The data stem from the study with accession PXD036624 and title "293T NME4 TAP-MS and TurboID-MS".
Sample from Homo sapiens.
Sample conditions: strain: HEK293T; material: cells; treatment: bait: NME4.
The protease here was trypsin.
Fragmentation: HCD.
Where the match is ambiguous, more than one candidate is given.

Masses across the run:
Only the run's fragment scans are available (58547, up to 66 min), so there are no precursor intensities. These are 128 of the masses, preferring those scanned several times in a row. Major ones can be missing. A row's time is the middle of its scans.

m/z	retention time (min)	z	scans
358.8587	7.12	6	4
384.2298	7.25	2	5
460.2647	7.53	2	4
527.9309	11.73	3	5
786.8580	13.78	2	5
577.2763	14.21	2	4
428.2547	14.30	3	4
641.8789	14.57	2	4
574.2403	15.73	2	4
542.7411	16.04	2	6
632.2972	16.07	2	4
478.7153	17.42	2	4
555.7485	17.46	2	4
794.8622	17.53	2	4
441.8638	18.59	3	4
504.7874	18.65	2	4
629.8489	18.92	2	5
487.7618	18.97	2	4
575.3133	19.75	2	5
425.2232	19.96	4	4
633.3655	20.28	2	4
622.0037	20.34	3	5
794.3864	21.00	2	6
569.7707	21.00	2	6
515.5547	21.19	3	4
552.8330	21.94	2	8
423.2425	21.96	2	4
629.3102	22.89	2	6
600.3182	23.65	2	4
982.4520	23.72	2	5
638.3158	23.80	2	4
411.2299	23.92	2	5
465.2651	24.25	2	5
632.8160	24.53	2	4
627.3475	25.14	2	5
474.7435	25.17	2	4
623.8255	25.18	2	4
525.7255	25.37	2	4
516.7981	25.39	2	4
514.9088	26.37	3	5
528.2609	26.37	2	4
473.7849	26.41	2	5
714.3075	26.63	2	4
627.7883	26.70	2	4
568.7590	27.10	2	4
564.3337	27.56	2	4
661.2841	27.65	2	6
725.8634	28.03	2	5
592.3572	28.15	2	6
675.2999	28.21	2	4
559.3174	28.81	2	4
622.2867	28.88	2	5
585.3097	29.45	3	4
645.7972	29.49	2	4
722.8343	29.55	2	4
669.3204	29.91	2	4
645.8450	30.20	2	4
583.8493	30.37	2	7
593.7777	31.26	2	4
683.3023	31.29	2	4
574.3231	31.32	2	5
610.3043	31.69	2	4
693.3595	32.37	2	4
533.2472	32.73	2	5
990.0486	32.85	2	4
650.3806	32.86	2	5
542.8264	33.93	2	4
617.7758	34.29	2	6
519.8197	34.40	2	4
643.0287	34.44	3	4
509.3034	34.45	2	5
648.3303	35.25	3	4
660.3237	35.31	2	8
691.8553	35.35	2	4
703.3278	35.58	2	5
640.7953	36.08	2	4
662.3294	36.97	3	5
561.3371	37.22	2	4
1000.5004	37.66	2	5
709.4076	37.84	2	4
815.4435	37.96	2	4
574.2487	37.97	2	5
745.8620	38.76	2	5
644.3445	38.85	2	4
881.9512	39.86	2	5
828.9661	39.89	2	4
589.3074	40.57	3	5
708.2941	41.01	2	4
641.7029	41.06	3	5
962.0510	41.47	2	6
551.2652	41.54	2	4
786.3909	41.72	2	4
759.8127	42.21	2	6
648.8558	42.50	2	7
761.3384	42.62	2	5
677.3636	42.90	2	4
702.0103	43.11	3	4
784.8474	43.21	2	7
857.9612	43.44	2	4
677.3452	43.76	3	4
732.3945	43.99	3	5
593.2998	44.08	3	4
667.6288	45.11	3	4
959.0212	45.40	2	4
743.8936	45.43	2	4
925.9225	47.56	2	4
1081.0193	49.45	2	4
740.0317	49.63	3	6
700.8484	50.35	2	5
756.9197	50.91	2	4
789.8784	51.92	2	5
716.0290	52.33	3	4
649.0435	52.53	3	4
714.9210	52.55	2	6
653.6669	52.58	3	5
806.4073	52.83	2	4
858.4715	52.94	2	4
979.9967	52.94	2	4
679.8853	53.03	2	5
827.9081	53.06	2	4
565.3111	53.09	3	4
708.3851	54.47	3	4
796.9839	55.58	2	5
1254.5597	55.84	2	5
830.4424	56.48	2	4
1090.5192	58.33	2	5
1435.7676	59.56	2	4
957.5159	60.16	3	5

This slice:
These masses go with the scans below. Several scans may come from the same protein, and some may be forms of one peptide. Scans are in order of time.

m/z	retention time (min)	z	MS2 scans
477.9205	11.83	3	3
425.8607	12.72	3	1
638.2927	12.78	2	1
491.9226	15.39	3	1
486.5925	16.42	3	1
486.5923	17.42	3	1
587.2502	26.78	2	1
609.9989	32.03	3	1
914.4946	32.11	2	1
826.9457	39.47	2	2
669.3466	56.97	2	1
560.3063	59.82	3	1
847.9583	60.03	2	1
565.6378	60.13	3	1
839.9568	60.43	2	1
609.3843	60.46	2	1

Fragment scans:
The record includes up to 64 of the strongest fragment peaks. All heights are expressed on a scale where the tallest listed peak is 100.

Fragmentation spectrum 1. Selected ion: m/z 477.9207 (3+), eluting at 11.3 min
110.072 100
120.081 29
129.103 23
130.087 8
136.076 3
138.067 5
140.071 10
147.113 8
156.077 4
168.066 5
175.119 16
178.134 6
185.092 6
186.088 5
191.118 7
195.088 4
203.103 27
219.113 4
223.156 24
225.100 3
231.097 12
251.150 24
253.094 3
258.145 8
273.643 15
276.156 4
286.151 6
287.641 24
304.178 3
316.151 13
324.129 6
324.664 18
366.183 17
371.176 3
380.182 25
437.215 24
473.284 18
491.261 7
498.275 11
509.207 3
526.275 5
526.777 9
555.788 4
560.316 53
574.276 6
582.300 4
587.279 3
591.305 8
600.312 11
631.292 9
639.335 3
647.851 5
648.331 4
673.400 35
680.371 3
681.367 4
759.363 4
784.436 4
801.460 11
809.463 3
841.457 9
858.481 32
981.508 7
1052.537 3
Peak assignments: imm. H 110.07, y1 175.12, int(GQ) 186.09, int(HG) 195.09, b4^2 219.11, a2 223.16, int(DH-CO) 225.10, b2 251.15, int(DH) 253.09, int(LSG) 258.15, y2-NH3 286.15, b5^2 287.64, b3-H2O 304.18, b6^2 316.15, int(ADH) 324.13, b7-H2O^2 371.18, b7^2 380.18, b4 437.22, y4 473.28, y9^2 498.28, y10^2 555.79, y5 560.32, b5 574.28, y11-H2O^2 582.30, y11^2 591.31, b6 631.29, y12-NH3^2 639.34, y12^2 647.85, y6 673.40, y7-NH3 784.44, y7 801.46, y8-NH3 841.46, y8 858.48
Proposed sequence: HLADHGQLSGIQR [99%]
Protein: Small ribosomal subunit protein uS14m (MRPS14, O60783)

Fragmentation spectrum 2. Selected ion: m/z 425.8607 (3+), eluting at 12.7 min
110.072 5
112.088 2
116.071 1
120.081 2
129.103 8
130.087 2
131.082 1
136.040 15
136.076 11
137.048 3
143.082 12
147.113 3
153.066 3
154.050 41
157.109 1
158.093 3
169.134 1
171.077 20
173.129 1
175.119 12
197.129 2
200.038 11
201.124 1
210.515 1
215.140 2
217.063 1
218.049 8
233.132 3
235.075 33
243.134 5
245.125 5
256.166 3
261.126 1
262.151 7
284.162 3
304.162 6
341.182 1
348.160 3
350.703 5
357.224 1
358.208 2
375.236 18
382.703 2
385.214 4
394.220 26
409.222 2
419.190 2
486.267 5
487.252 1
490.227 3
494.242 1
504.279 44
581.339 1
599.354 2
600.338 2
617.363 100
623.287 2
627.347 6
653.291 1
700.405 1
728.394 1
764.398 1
Peak assignments: imm. R-NH3 112.09, imm. Y 136.08, y1-H2O 157.11, y1-NH3 158.09, y1 175.12, y2 304.16, y3 419.19, y4 490.23, b4 494.24, b5 623.29, y5 653.29
Proposed sequence: KMAYEYADER [90%]
Protein: Small ribosomal subunit protein uS14m (MRPS14, O60783)

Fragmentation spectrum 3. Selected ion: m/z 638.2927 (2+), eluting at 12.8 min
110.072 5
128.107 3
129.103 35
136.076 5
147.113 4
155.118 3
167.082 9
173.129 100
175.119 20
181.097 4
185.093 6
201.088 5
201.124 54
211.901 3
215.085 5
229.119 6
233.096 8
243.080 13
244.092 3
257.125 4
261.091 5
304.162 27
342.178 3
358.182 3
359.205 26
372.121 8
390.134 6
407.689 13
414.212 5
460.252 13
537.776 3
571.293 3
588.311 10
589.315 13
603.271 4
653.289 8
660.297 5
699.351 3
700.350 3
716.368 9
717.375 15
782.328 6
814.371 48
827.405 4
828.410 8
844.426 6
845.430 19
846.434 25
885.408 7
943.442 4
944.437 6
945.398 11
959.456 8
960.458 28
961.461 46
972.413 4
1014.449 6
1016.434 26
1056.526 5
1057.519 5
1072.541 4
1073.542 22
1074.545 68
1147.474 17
The same neutral mass as scan 2, in a different charge state and at about the same time. The peaks in common include that scan's y1, y2 and y5.
Peak assignments: imm. Y 136.08, y1 175.12, y2 304.16, y5 653.29, y6 782.33, y7 945.40, b8 972.41, y8 1016.43, y9 1147.47
Proposed sequence: KMAYEYADER [90%]
Protein: Small ribosomal subunit protein uS14m (MRPS14, O60783)

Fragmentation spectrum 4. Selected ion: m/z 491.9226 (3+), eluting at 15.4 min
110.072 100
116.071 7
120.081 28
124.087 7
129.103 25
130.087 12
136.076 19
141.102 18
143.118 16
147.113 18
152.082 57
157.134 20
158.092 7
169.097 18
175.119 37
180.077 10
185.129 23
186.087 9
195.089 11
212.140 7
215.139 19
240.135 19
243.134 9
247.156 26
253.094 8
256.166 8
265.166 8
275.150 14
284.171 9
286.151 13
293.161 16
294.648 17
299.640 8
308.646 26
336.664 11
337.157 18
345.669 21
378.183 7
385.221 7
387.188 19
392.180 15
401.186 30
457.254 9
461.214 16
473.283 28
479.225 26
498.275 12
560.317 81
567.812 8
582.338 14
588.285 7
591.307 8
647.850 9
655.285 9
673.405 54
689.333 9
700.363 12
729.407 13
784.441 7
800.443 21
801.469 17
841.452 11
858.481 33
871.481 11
Compared with scan 1, the neutral mass is about 42.01 Da heavier. Shared peaks include that scan's y4, y5, y6, y7, y8, y9^2, y11^2 and y12^2. Shifted by that mass, divided by the ion's charge: scan 1's b2 to 293.16, b4 to 479.23, b5^2 to 308.65, b6^2 to 337.16, b7^2 to 401.19.
Peak assignments: imm. H 110.07, a1 152.08, int(LA-CO) 157.13, y1-NH3 158.09, y1 175.12, b1 180.08, int(LA) 185.13, int(GQ) 186.09, int(HG) 195.09, int(DH) 253.09, a2 265.17, b2-H2O 275.15, y2-NH3 286.15, b2 293.16, b5-H2O^2 299.64, b5^2 308.65, b6^2 337.16, b7-H2O^2 392.18, b7^2 401.19, b4-H2O 461.21, y4 473.28, b4 479.23, y9^2 498.28, y5 560.32, y11^2 591.31, y12^2 647.85, y6 673.41, y7-NH3 784.44, y7 801.47, y8-NH3 841.45, y8 858.48
Proposed sequence: (ac)-HLADHGQLSGIQR [90%]
Protein: Small ribosomal subunit protein uS14m (MRPS14, O60783)

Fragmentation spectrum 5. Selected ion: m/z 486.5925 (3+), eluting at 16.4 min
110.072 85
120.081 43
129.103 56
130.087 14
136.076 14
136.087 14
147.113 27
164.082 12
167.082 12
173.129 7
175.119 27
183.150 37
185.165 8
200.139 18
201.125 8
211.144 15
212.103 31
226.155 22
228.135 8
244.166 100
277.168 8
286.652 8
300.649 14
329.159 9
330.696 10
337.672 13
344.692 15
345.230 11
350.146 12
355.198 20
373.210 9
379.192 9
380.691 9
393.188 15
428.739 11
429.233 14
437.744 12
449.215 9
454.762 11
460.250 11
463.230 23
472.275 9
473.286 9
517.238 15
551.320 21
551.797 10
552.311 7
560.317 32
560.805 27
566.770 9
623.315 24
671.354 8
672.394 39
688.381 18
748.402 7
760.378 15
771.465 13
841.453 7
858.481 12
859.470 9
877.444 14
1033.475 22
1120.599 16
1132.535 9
Relative to scan 1, the neutral mass is about 26.02 Da heavier. Recurring here: that scan's y1, y4, y5 and y8. Shifted by that mass, divided by the ion's charge: that scan's b2 to 277.17, b4 to 463.23, b5^2 to 300.65, b6^2 to 329.16, b7^2 to 393.19.
Peak assignments: imm. H 110.07, a1 136.09, b1 164.08, y1 175.12, b2 277.17, b5^2 300.65, b6^2 329.16, b7^2 393.19, b4 463.23, y4 473.29, y5 560.32, y8-NH3 841.45, y8 858.48
Proposed sequence: (+26)-HLADHGQLSGIQR [80%]
Protein: Small ribosomal subunit protein uS14m (MRPS14, O60783), if the peptide is right

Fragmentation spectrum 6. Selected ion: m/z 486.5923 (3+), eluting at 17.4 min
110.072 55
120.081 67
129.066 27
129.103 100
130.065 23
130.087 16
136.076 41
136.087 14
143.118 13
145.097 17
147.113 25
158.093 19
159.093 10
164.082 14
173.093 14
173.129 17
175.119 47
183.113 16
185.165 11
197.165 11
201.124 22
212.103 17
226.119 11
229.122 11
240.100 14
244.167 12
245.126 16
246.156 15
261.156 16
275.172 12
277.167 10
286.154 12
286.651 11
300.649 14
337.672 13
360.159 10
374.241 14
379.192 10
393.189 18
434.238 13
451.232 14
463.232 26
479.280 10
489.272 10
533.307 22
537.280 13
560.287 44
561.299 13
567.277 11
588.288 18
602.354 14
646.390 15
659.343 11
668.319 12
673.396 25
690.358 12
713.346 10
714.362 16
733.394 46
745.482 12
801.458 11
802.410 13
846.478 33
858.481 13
Relative to scan 1, this peptide measures about 26.01 Da heavier. Shared peaks include scan 1's y1, y6, y7 and y8. Moved by the same mass, divided by the ion's charge: scan 1's b2 to 277.17, b4 to 463.23, b5^2 to 300.65, b7^2 to 393.19.
Peak assignments: imm. H 110.07, a1 136.09, y1-NH3 158.09, b1 164.08, y1 175.12, b2 277.17, y2-NH3 286.15, b5^2 300.65, b7^2 393.19, b4 463.23, y9-H2O^2 489.27, y6 673.40, y7 801.46, y8 858.48
Proposed sequence: (+26)-HLADHGQLSGIQR [85%]
Protein: Small ribosomal subunit protein uS14m (MRPS14, O60783)

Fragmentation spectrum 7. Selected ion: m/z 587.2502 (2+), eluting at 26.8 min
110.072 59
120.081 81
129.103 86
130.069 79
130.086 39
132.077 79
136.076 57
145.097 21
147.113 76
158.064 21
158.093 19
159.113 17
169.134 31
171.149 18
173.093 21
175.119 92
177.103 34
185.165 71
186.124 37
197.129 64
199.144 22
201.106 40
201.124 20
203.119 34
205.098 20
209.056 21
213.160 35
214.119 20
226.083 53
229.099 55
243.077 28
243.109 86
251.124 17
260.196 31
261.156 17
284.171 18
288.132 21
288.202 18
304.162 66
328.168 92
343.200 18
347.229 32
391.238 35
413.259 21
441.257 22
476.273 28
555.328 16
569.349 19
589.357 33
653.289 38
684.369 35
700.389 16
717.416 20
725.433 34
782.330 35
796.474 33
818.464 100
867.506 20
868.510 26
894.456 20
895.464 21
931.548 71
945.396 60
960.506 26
Against scan 2, the neutral mass is about 102.07 Da lighter. Shared peaks include that scan's y1, y2 and y5.
Peak assignments: a1 130.07, imm. Y 136.08, b1 158.06, y1-NH3 158.09, y1 175.12, a2 201.11, b2 229.10, y2 304.16, y5 653.29, y6 782.33, y7 945.40
Proposed sequence: (+26)-MAYEYADER [85%]
Protein: Small ribosomal subunit protein uS14m (MRPS14, O60783)

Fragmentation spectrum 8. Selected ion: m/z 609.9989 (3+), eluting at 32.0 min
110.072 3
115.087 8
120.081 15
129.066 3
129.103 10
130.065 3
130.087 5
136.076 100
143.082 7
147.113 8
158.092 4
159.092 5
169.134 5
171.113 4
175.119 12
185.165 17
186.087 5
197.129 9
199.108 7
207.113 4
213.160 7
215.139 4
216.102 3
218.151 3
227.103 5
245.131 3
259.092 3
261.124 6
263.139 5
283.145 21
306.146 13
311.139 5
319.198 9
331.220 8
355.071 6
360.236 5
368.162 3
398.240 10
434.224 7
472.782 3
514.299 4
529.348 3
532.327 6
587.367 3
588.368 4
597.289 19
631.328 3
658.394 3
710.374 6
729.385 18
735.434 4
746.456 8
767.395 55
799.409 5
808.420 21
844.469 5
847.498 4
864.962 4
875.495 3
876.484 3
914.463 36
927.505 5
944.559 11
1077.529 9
Peak assignments: y1-NH3 158.09, y1 175.12, a2 185.17, b2 213.16, y2 331.22, y10^2 631.33, y12^2 729.39, y14-H2O^2 799.41, y14^2 808.42, y15^2 864.96
Proposed sequence: VLGTPVETIELTEDRR [90%]
Protein: Multifunctional protein CAD (CAD, P27708)
Probably co-isolated: AAYFGIYDTAK, 2+, precursor 610.30. Ions: b2 143.08, y1 147.11, y2 218.15, b3 306.15, y3 319.20, y4 434.22, y5 597.29, y6 710.37, y7 767.40, y8 914.46, y9 1077.53

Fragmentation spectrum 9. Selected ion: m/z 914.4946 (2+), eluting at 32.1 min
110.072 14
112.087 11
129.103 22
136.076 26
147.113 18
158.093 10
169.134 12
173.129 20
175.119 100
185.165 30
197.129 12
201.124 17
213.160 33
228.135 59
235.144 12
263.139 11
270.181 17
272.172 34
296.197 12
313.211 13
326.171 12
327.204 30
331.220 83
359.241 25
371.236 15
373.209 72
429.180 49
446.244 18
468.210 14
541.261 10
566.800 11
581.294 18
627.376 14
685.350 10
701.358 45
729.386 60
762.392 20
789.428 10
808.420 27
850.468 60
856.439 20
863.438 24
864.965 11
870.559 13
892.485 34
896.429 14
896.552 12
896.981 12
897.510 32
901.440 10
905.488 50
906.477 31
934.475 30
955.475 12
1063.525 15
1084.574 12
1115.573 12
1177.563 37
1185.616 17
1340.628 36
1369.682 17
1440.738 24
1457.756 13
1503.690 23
The same neutral mass as scan 8, at another charge and at about the same time. Recurring here: scan 8's b2, y1, y2, y12^2, y14^2 and y15^2.
Peak assignments: imm. R-NH3 112.09, y1-NH3 158.09, y1 175.12, a2 185.17, b2 213.16, b3 270.18, y2-H2O 313.21, int(PVE) 326.17, y2 331.22, b4 371.24, y3 446.24, y9^2 566.80, y12^2 729.39, y6 789.43, y14^2 808.42, y15-NH3^2 856.44, y15^2 864.97, y7-NH3 901.44, parent-H2O^2 905.49, y9-NH3 1115.57, y12-NH3 1440.74, y12 1457.76
Proposed sequence: VLGTPVETIELTEDRR [99%]
Protein: Multifunctional protein CAD (CAD, P27708)
Probably co-isolated: INVYYNEATGGNYVPR, 2+, precursor 915.45. Ions: b2 228.14, y2 272.17, b3 327.20, y7 762.39, y8 863.44, y9 934.48, y10 1063.53, y11 1177.56, y12 1340.63, y13 1503.69

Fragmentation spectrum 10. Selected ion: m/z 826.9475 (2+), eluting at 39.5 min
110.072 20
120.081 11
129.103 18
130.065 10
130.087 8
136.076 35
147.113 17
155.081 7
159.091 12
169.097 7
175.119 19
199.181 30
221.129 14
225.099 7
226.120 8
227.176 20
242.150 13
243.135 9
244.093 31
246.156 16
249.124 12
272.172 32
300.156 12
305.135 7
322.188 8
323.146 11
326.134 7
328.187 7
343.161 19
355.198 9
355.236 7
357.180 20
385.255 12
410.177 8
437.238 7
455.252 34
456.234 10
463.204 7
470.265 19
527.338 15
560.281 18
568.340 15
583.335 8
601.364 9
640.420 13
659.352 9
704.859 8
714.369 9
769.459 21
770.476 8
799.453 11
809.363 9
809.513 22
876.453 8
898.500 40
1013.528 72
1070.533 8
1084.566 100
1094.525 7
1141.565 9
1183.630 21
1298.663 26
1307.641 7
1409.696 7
Peak assignments: y1 175.12, a2 199.18, b2 227.18, int(LQ) 242.15, int(EI) 243.14, int(QD) 244.09, y2 272.17, int(QDV) 343.16, b3 355.24, int(LQD) 357.18, y3 385.26, b4 470.27, y6 640.42, y13-H2O^2 704.86, y7 769.46, y8 898.50, y9 1013.53, y10 1084.57, y11 1183.63, y12 1298.66, y13-NH3 1409.70
Proposed sequence: ILQDVADEEIAALPR [99%]
Protein: Small ribosomal subunit protein uS14m (MRPS14, O60783)

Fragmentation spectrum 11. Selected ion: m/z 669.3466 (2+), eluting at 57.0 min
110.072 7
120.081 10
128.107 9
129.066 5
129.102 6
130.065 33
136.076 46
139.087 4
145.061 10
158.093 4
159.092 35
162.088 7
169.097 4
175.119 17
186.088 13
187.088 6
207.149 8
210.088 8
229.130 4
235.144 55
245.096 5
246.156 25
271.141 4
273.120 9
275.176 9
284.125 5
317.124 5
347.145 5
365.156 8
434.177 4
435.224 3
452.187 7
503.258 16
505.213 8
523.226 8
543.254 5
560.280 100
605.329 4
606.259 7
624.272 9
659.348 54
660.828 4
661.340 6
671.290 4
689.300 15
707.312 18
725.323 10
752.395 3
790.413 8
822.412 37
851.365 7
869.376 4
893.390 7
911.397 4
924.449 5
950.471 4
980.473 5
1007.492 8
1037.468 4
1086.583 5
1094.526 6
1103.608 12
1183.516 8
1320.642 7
Peak assignments: -
Proposed sequence: unidentified

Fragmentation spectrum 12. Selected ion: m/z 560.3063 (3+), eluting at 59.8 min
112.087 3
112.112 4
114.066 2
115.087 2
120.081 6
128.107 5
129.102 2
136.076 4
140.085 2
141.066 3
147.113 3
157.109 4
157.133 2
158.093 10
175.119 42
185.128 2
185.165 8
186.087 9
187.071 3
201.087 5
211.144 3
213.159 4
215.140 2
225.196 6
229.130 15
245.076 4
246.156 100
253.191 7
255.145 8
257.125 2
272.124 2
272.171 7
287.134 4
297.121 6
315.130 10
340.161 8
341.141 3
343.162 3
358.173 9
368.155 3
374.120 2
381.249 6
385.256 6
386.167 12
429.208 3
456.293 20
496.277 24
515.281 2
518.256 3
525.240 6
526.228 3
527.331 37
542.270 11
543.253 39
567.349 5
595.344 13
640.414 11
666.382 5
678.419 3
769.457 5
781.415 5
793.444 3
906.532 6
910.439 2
Compared with scan 10, this peptide measures about 26.02 Da heavier. Shared peaks include that scan's y1, y2, y3, y6 and y7. Moved by the same mass: scan 10's b2 to 253.19, b3 to 381.25, b4 to 496.28.
Peak assignments: imm. R-NH3 112.09, a1 112.11, y1-H2O 157.11, y1-NH3 158.09, y1 175.12, a2 225.20, b2 253.19, y2-NH3 255.15, y2 272.17, int(QDV) 343.16, int(DEE) 374.12, b3 381.25, y3 385.26, y4 456.29, b4 496.28, y5 527.33, a5 567.35, b5 595.34, y6 640.41, b6 666.38, y7 769.46, b7 781.42
Proposed sequence: (+26)-ILQDVADEEIAALPR [90%]
Protein: Small ribosomal subunit protein uS14m (MRPS14, O60783)

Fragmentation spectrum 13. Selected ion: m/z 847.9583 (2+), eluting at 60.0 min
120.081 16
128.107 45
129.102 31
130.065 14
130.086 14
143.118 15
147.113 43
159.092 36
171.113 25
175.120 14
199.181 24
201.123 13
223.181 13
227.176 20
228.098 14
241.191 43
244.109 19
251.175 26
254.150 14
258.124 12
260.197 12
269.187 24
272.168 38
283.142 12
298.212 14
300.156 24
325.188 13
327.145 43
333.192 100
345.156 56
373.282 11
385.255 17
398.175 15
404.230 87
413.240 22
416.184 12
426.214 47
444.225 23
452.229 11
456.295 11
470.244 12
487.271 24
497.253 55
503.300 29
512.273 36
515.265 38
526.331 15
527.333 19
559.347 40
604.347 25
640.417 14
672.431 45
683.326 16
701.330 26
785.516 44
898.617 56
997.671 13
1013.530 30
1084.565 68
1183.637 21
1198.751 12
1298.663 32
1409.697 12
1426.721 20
Relative to scan 10, the neutral mass is about 42.02 Da heavier. The peaks in common include scan 10's y1, y3, y6, y9, y10, y11 and y12. Shifted by that mass: that scan's b4 to 512.27.
Peak assignments: a1 128.11, y1 175.12, a2 241.19, b2-H2O 251.18, b2 269.19, y3 385.26, y4 456.30, b4 512.27, y5 527.33, y6 640.42, y9 1013.53, y10 1084.57, y11 1183.64, y12 1298.66, y13-NH3 1409.70, y13 1426.72
Proposed sequence: (ac)-ILQDVADEEIAALPR [80%]
Protein: Small ribosomal subunit protein uS14m (MRPS14, O60783), if the peptide is right

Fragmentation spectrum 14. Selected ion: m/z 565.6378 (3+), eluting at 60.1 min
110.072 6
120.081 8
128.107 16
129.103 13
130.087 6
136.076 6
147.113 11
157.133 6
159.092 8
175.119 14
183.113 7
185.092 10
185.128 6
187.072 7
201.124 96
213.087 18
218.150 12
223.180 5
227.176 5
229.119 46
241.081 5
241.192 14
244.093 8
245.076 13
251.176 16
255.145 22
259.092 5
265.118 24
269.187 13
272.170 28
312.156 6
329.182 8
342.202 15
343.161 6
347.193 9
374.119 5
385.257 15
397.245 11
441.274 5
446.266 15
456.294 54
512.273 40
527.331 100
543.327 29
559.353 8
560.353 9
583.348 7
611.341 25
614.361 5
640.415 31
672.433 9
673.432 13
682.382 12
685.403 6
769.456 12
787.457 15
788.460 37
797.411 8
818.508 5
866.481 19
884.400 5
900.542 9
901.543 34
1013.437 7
Compared with scan 10, the neutral mass is about 42.01 Da heavier. Shared peaks include scan 10's y1, y2, y3, y6 and y7. Shifted by that mass: scan 10's b2 to 269.19, b3 to 397.25, b4 to 512.27.
Peak assignments: a1 128.11, int(IA-CO) 157.13, y1 175.12, int(IA) 185.13, int(AD) 187.07, int(EE-H2O) 241.08, a2 241.19, int(QD) 244.09, int(DE) 245.08, b2-H2O 251.18, y2-NH3 255.15, int(EE) 259.09, b2 269.19, y2 272.17, int(QDV) 343.16, int(DEE) 374.12, y3 385.26, b3 397.25, y4 456.29, b4 512.27, y5 527.33, a5 583.35, b5 611.34, y6 640.42, b6 682.38, y7 769.46, b7 797.41
Proposed sequence: (ac)-ILQDVADEEIAALPR [85%]
Protein: Small ribosomal subunit protein uS14m (MRPS14, O60783)

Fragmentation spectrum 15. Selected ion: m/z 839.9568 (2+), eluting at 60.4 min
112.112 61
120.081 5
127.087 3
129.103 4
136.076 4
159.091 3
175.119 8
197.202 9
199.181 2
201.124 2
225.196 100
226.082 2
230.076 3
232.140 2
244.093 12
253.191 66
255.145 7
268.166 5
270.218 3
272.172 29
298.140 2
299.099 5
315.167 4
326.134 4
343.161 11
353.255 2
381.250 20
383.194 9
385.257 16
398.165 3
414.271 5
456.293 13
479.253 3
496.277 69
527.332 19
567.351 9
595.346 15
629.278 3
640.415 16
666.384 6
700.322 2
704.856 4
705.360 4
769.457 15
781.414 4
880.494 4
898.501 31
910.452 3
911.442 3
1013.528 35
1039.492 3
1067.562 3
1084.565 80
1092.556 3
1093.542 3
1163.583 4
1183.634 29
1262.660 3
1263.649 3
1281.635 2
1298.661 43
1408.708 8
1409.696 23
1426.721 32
The same neutral mass as scan 12, in a different charge state. The peaks in common include scan 12's b7, y1, y2, y3, y4, y5, y6 and y7.
Peak assignments: a1 112.11, y1 175.12, a2 225.20, int(QD) 244.09, b2 253.19, y2-NH3 255.15, y2 272.17, int(QDV) 343.16, a3 353.26, b3 381.25, y3 385.26, y4 456.29, b4-NH3 479.25, b4 496.28, y5 527.33, a5 567.35, b5 595.35, y6 640.42, b6 666.38, y13-H2O^2 704.86, y13-H2O^2 M+1 705.36, y7 769.46, b7 781.41, y8-H2O 880.49, y8 898.50, b8 910.45, y9 1013.53, b9 1039.49, y10 1084.57, y11 1183.63, y12-NH3 1281.64, y12 1298.66, y13-H2O 1408.71, y13-NH3 1409.70, y13 1426.72
Proposed sequence: (+26)-ILQDVADEEIAALPR [80%]
Protein: Small ribosomal subunit protein uS14m (MRPS14, O60783), if the peptide is right

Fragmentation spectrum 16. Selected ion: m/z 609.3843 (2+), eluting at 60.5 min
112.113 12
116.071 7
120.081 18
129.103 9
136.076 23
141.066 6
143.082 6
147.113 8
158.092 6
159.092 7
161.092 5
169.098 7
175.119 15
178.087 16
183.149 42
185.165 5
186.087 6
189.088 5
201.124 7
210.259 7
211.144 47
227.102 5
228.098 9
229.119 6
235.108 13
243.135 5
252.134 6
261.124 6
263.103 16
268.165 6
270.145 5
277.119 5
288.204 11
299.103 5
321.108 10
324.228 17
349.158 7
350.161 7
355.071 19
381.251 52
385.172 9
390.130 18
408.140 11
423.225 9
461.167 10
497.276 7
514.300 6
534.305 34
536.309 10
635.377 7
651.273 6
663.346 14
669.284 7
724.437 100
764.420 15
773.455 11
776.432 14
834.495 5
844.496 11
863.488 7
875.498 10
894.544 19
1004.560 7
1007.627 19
Peak assignments: a1 112.11, y1-NH3 158.09, y1 175.12, a2 183.15, b2 211.14, int(PE) 227.10, int(EL) 243.14, int(GIP) 268.17, y2 288.20, b3 324.23, b4 381.25, y4-NH3 497.28, y4 514.30, y6 724.44, y8 894.54, y9 1007.63
Proposed sequence: (+26)-LALGIPLPELR [90%]
Protein: Multifunctional protein CAD (CAD, P27708)

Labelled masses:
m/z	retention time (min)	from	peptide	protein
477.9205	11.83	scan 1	HLADHGQLSGIQR	MRPS14
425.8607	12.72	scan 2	KMAYEYADER	MRPS14
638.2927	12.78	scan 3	KMAYEYADER	MRPS14
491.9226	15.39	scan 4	(ac)-HLADHGQLSGIQR	MRPS14
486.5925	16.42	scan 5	(+26)-HLADHGQLSGIQR (uncertain)	MRPS14, if the peptide is right
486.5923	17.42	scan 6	(+26)-HLADHGQLSGIQR	MRPS14
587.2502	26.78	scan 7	(+26)-MAYEYADER	MRPS14
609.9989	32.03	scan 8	VLGTPVETIELTEDRR	CAD
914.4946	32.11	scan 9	VLGTPVETIELTEDRR	CAD
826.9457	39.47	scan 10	ILQDVADEEIAALPR	MRPS14
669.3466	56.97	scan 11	not assigned	-
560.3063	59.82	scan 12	(+26)-ILQDVADEEIAALPR	MRPS14
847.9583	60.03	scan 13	(ac)-ILQDVADEEIAALPR (uncertain)	MRPS14, if the peptide is right
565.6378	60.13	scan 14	(ac)-ILQDVADEEIAALPR	MRPS14
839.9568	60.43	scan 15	(+26)-ILQDVADEEIAALPR (uncertain)	MRPS14, if the peptide is right
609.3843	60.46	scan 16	(+26)-LALGIPLPELR	CAD

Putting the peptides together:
- Scans 1, 2, 3, 4, 6, 7, 10, 12 and 14: 4 peptides of Small ribosomal subunit protein uS14m (MRPS14, O60783). These scans cover residues 42-51, 66-80 and 113-125 of its 128 residues. Scans 5, 13 and 15 may belong here too.
- Scans 8, 9 and 16: 2 peptides of Multifunctional protein CAD (CAD, P27708). These scans cover residues 501-516 and 709-719 of its 2225 residues.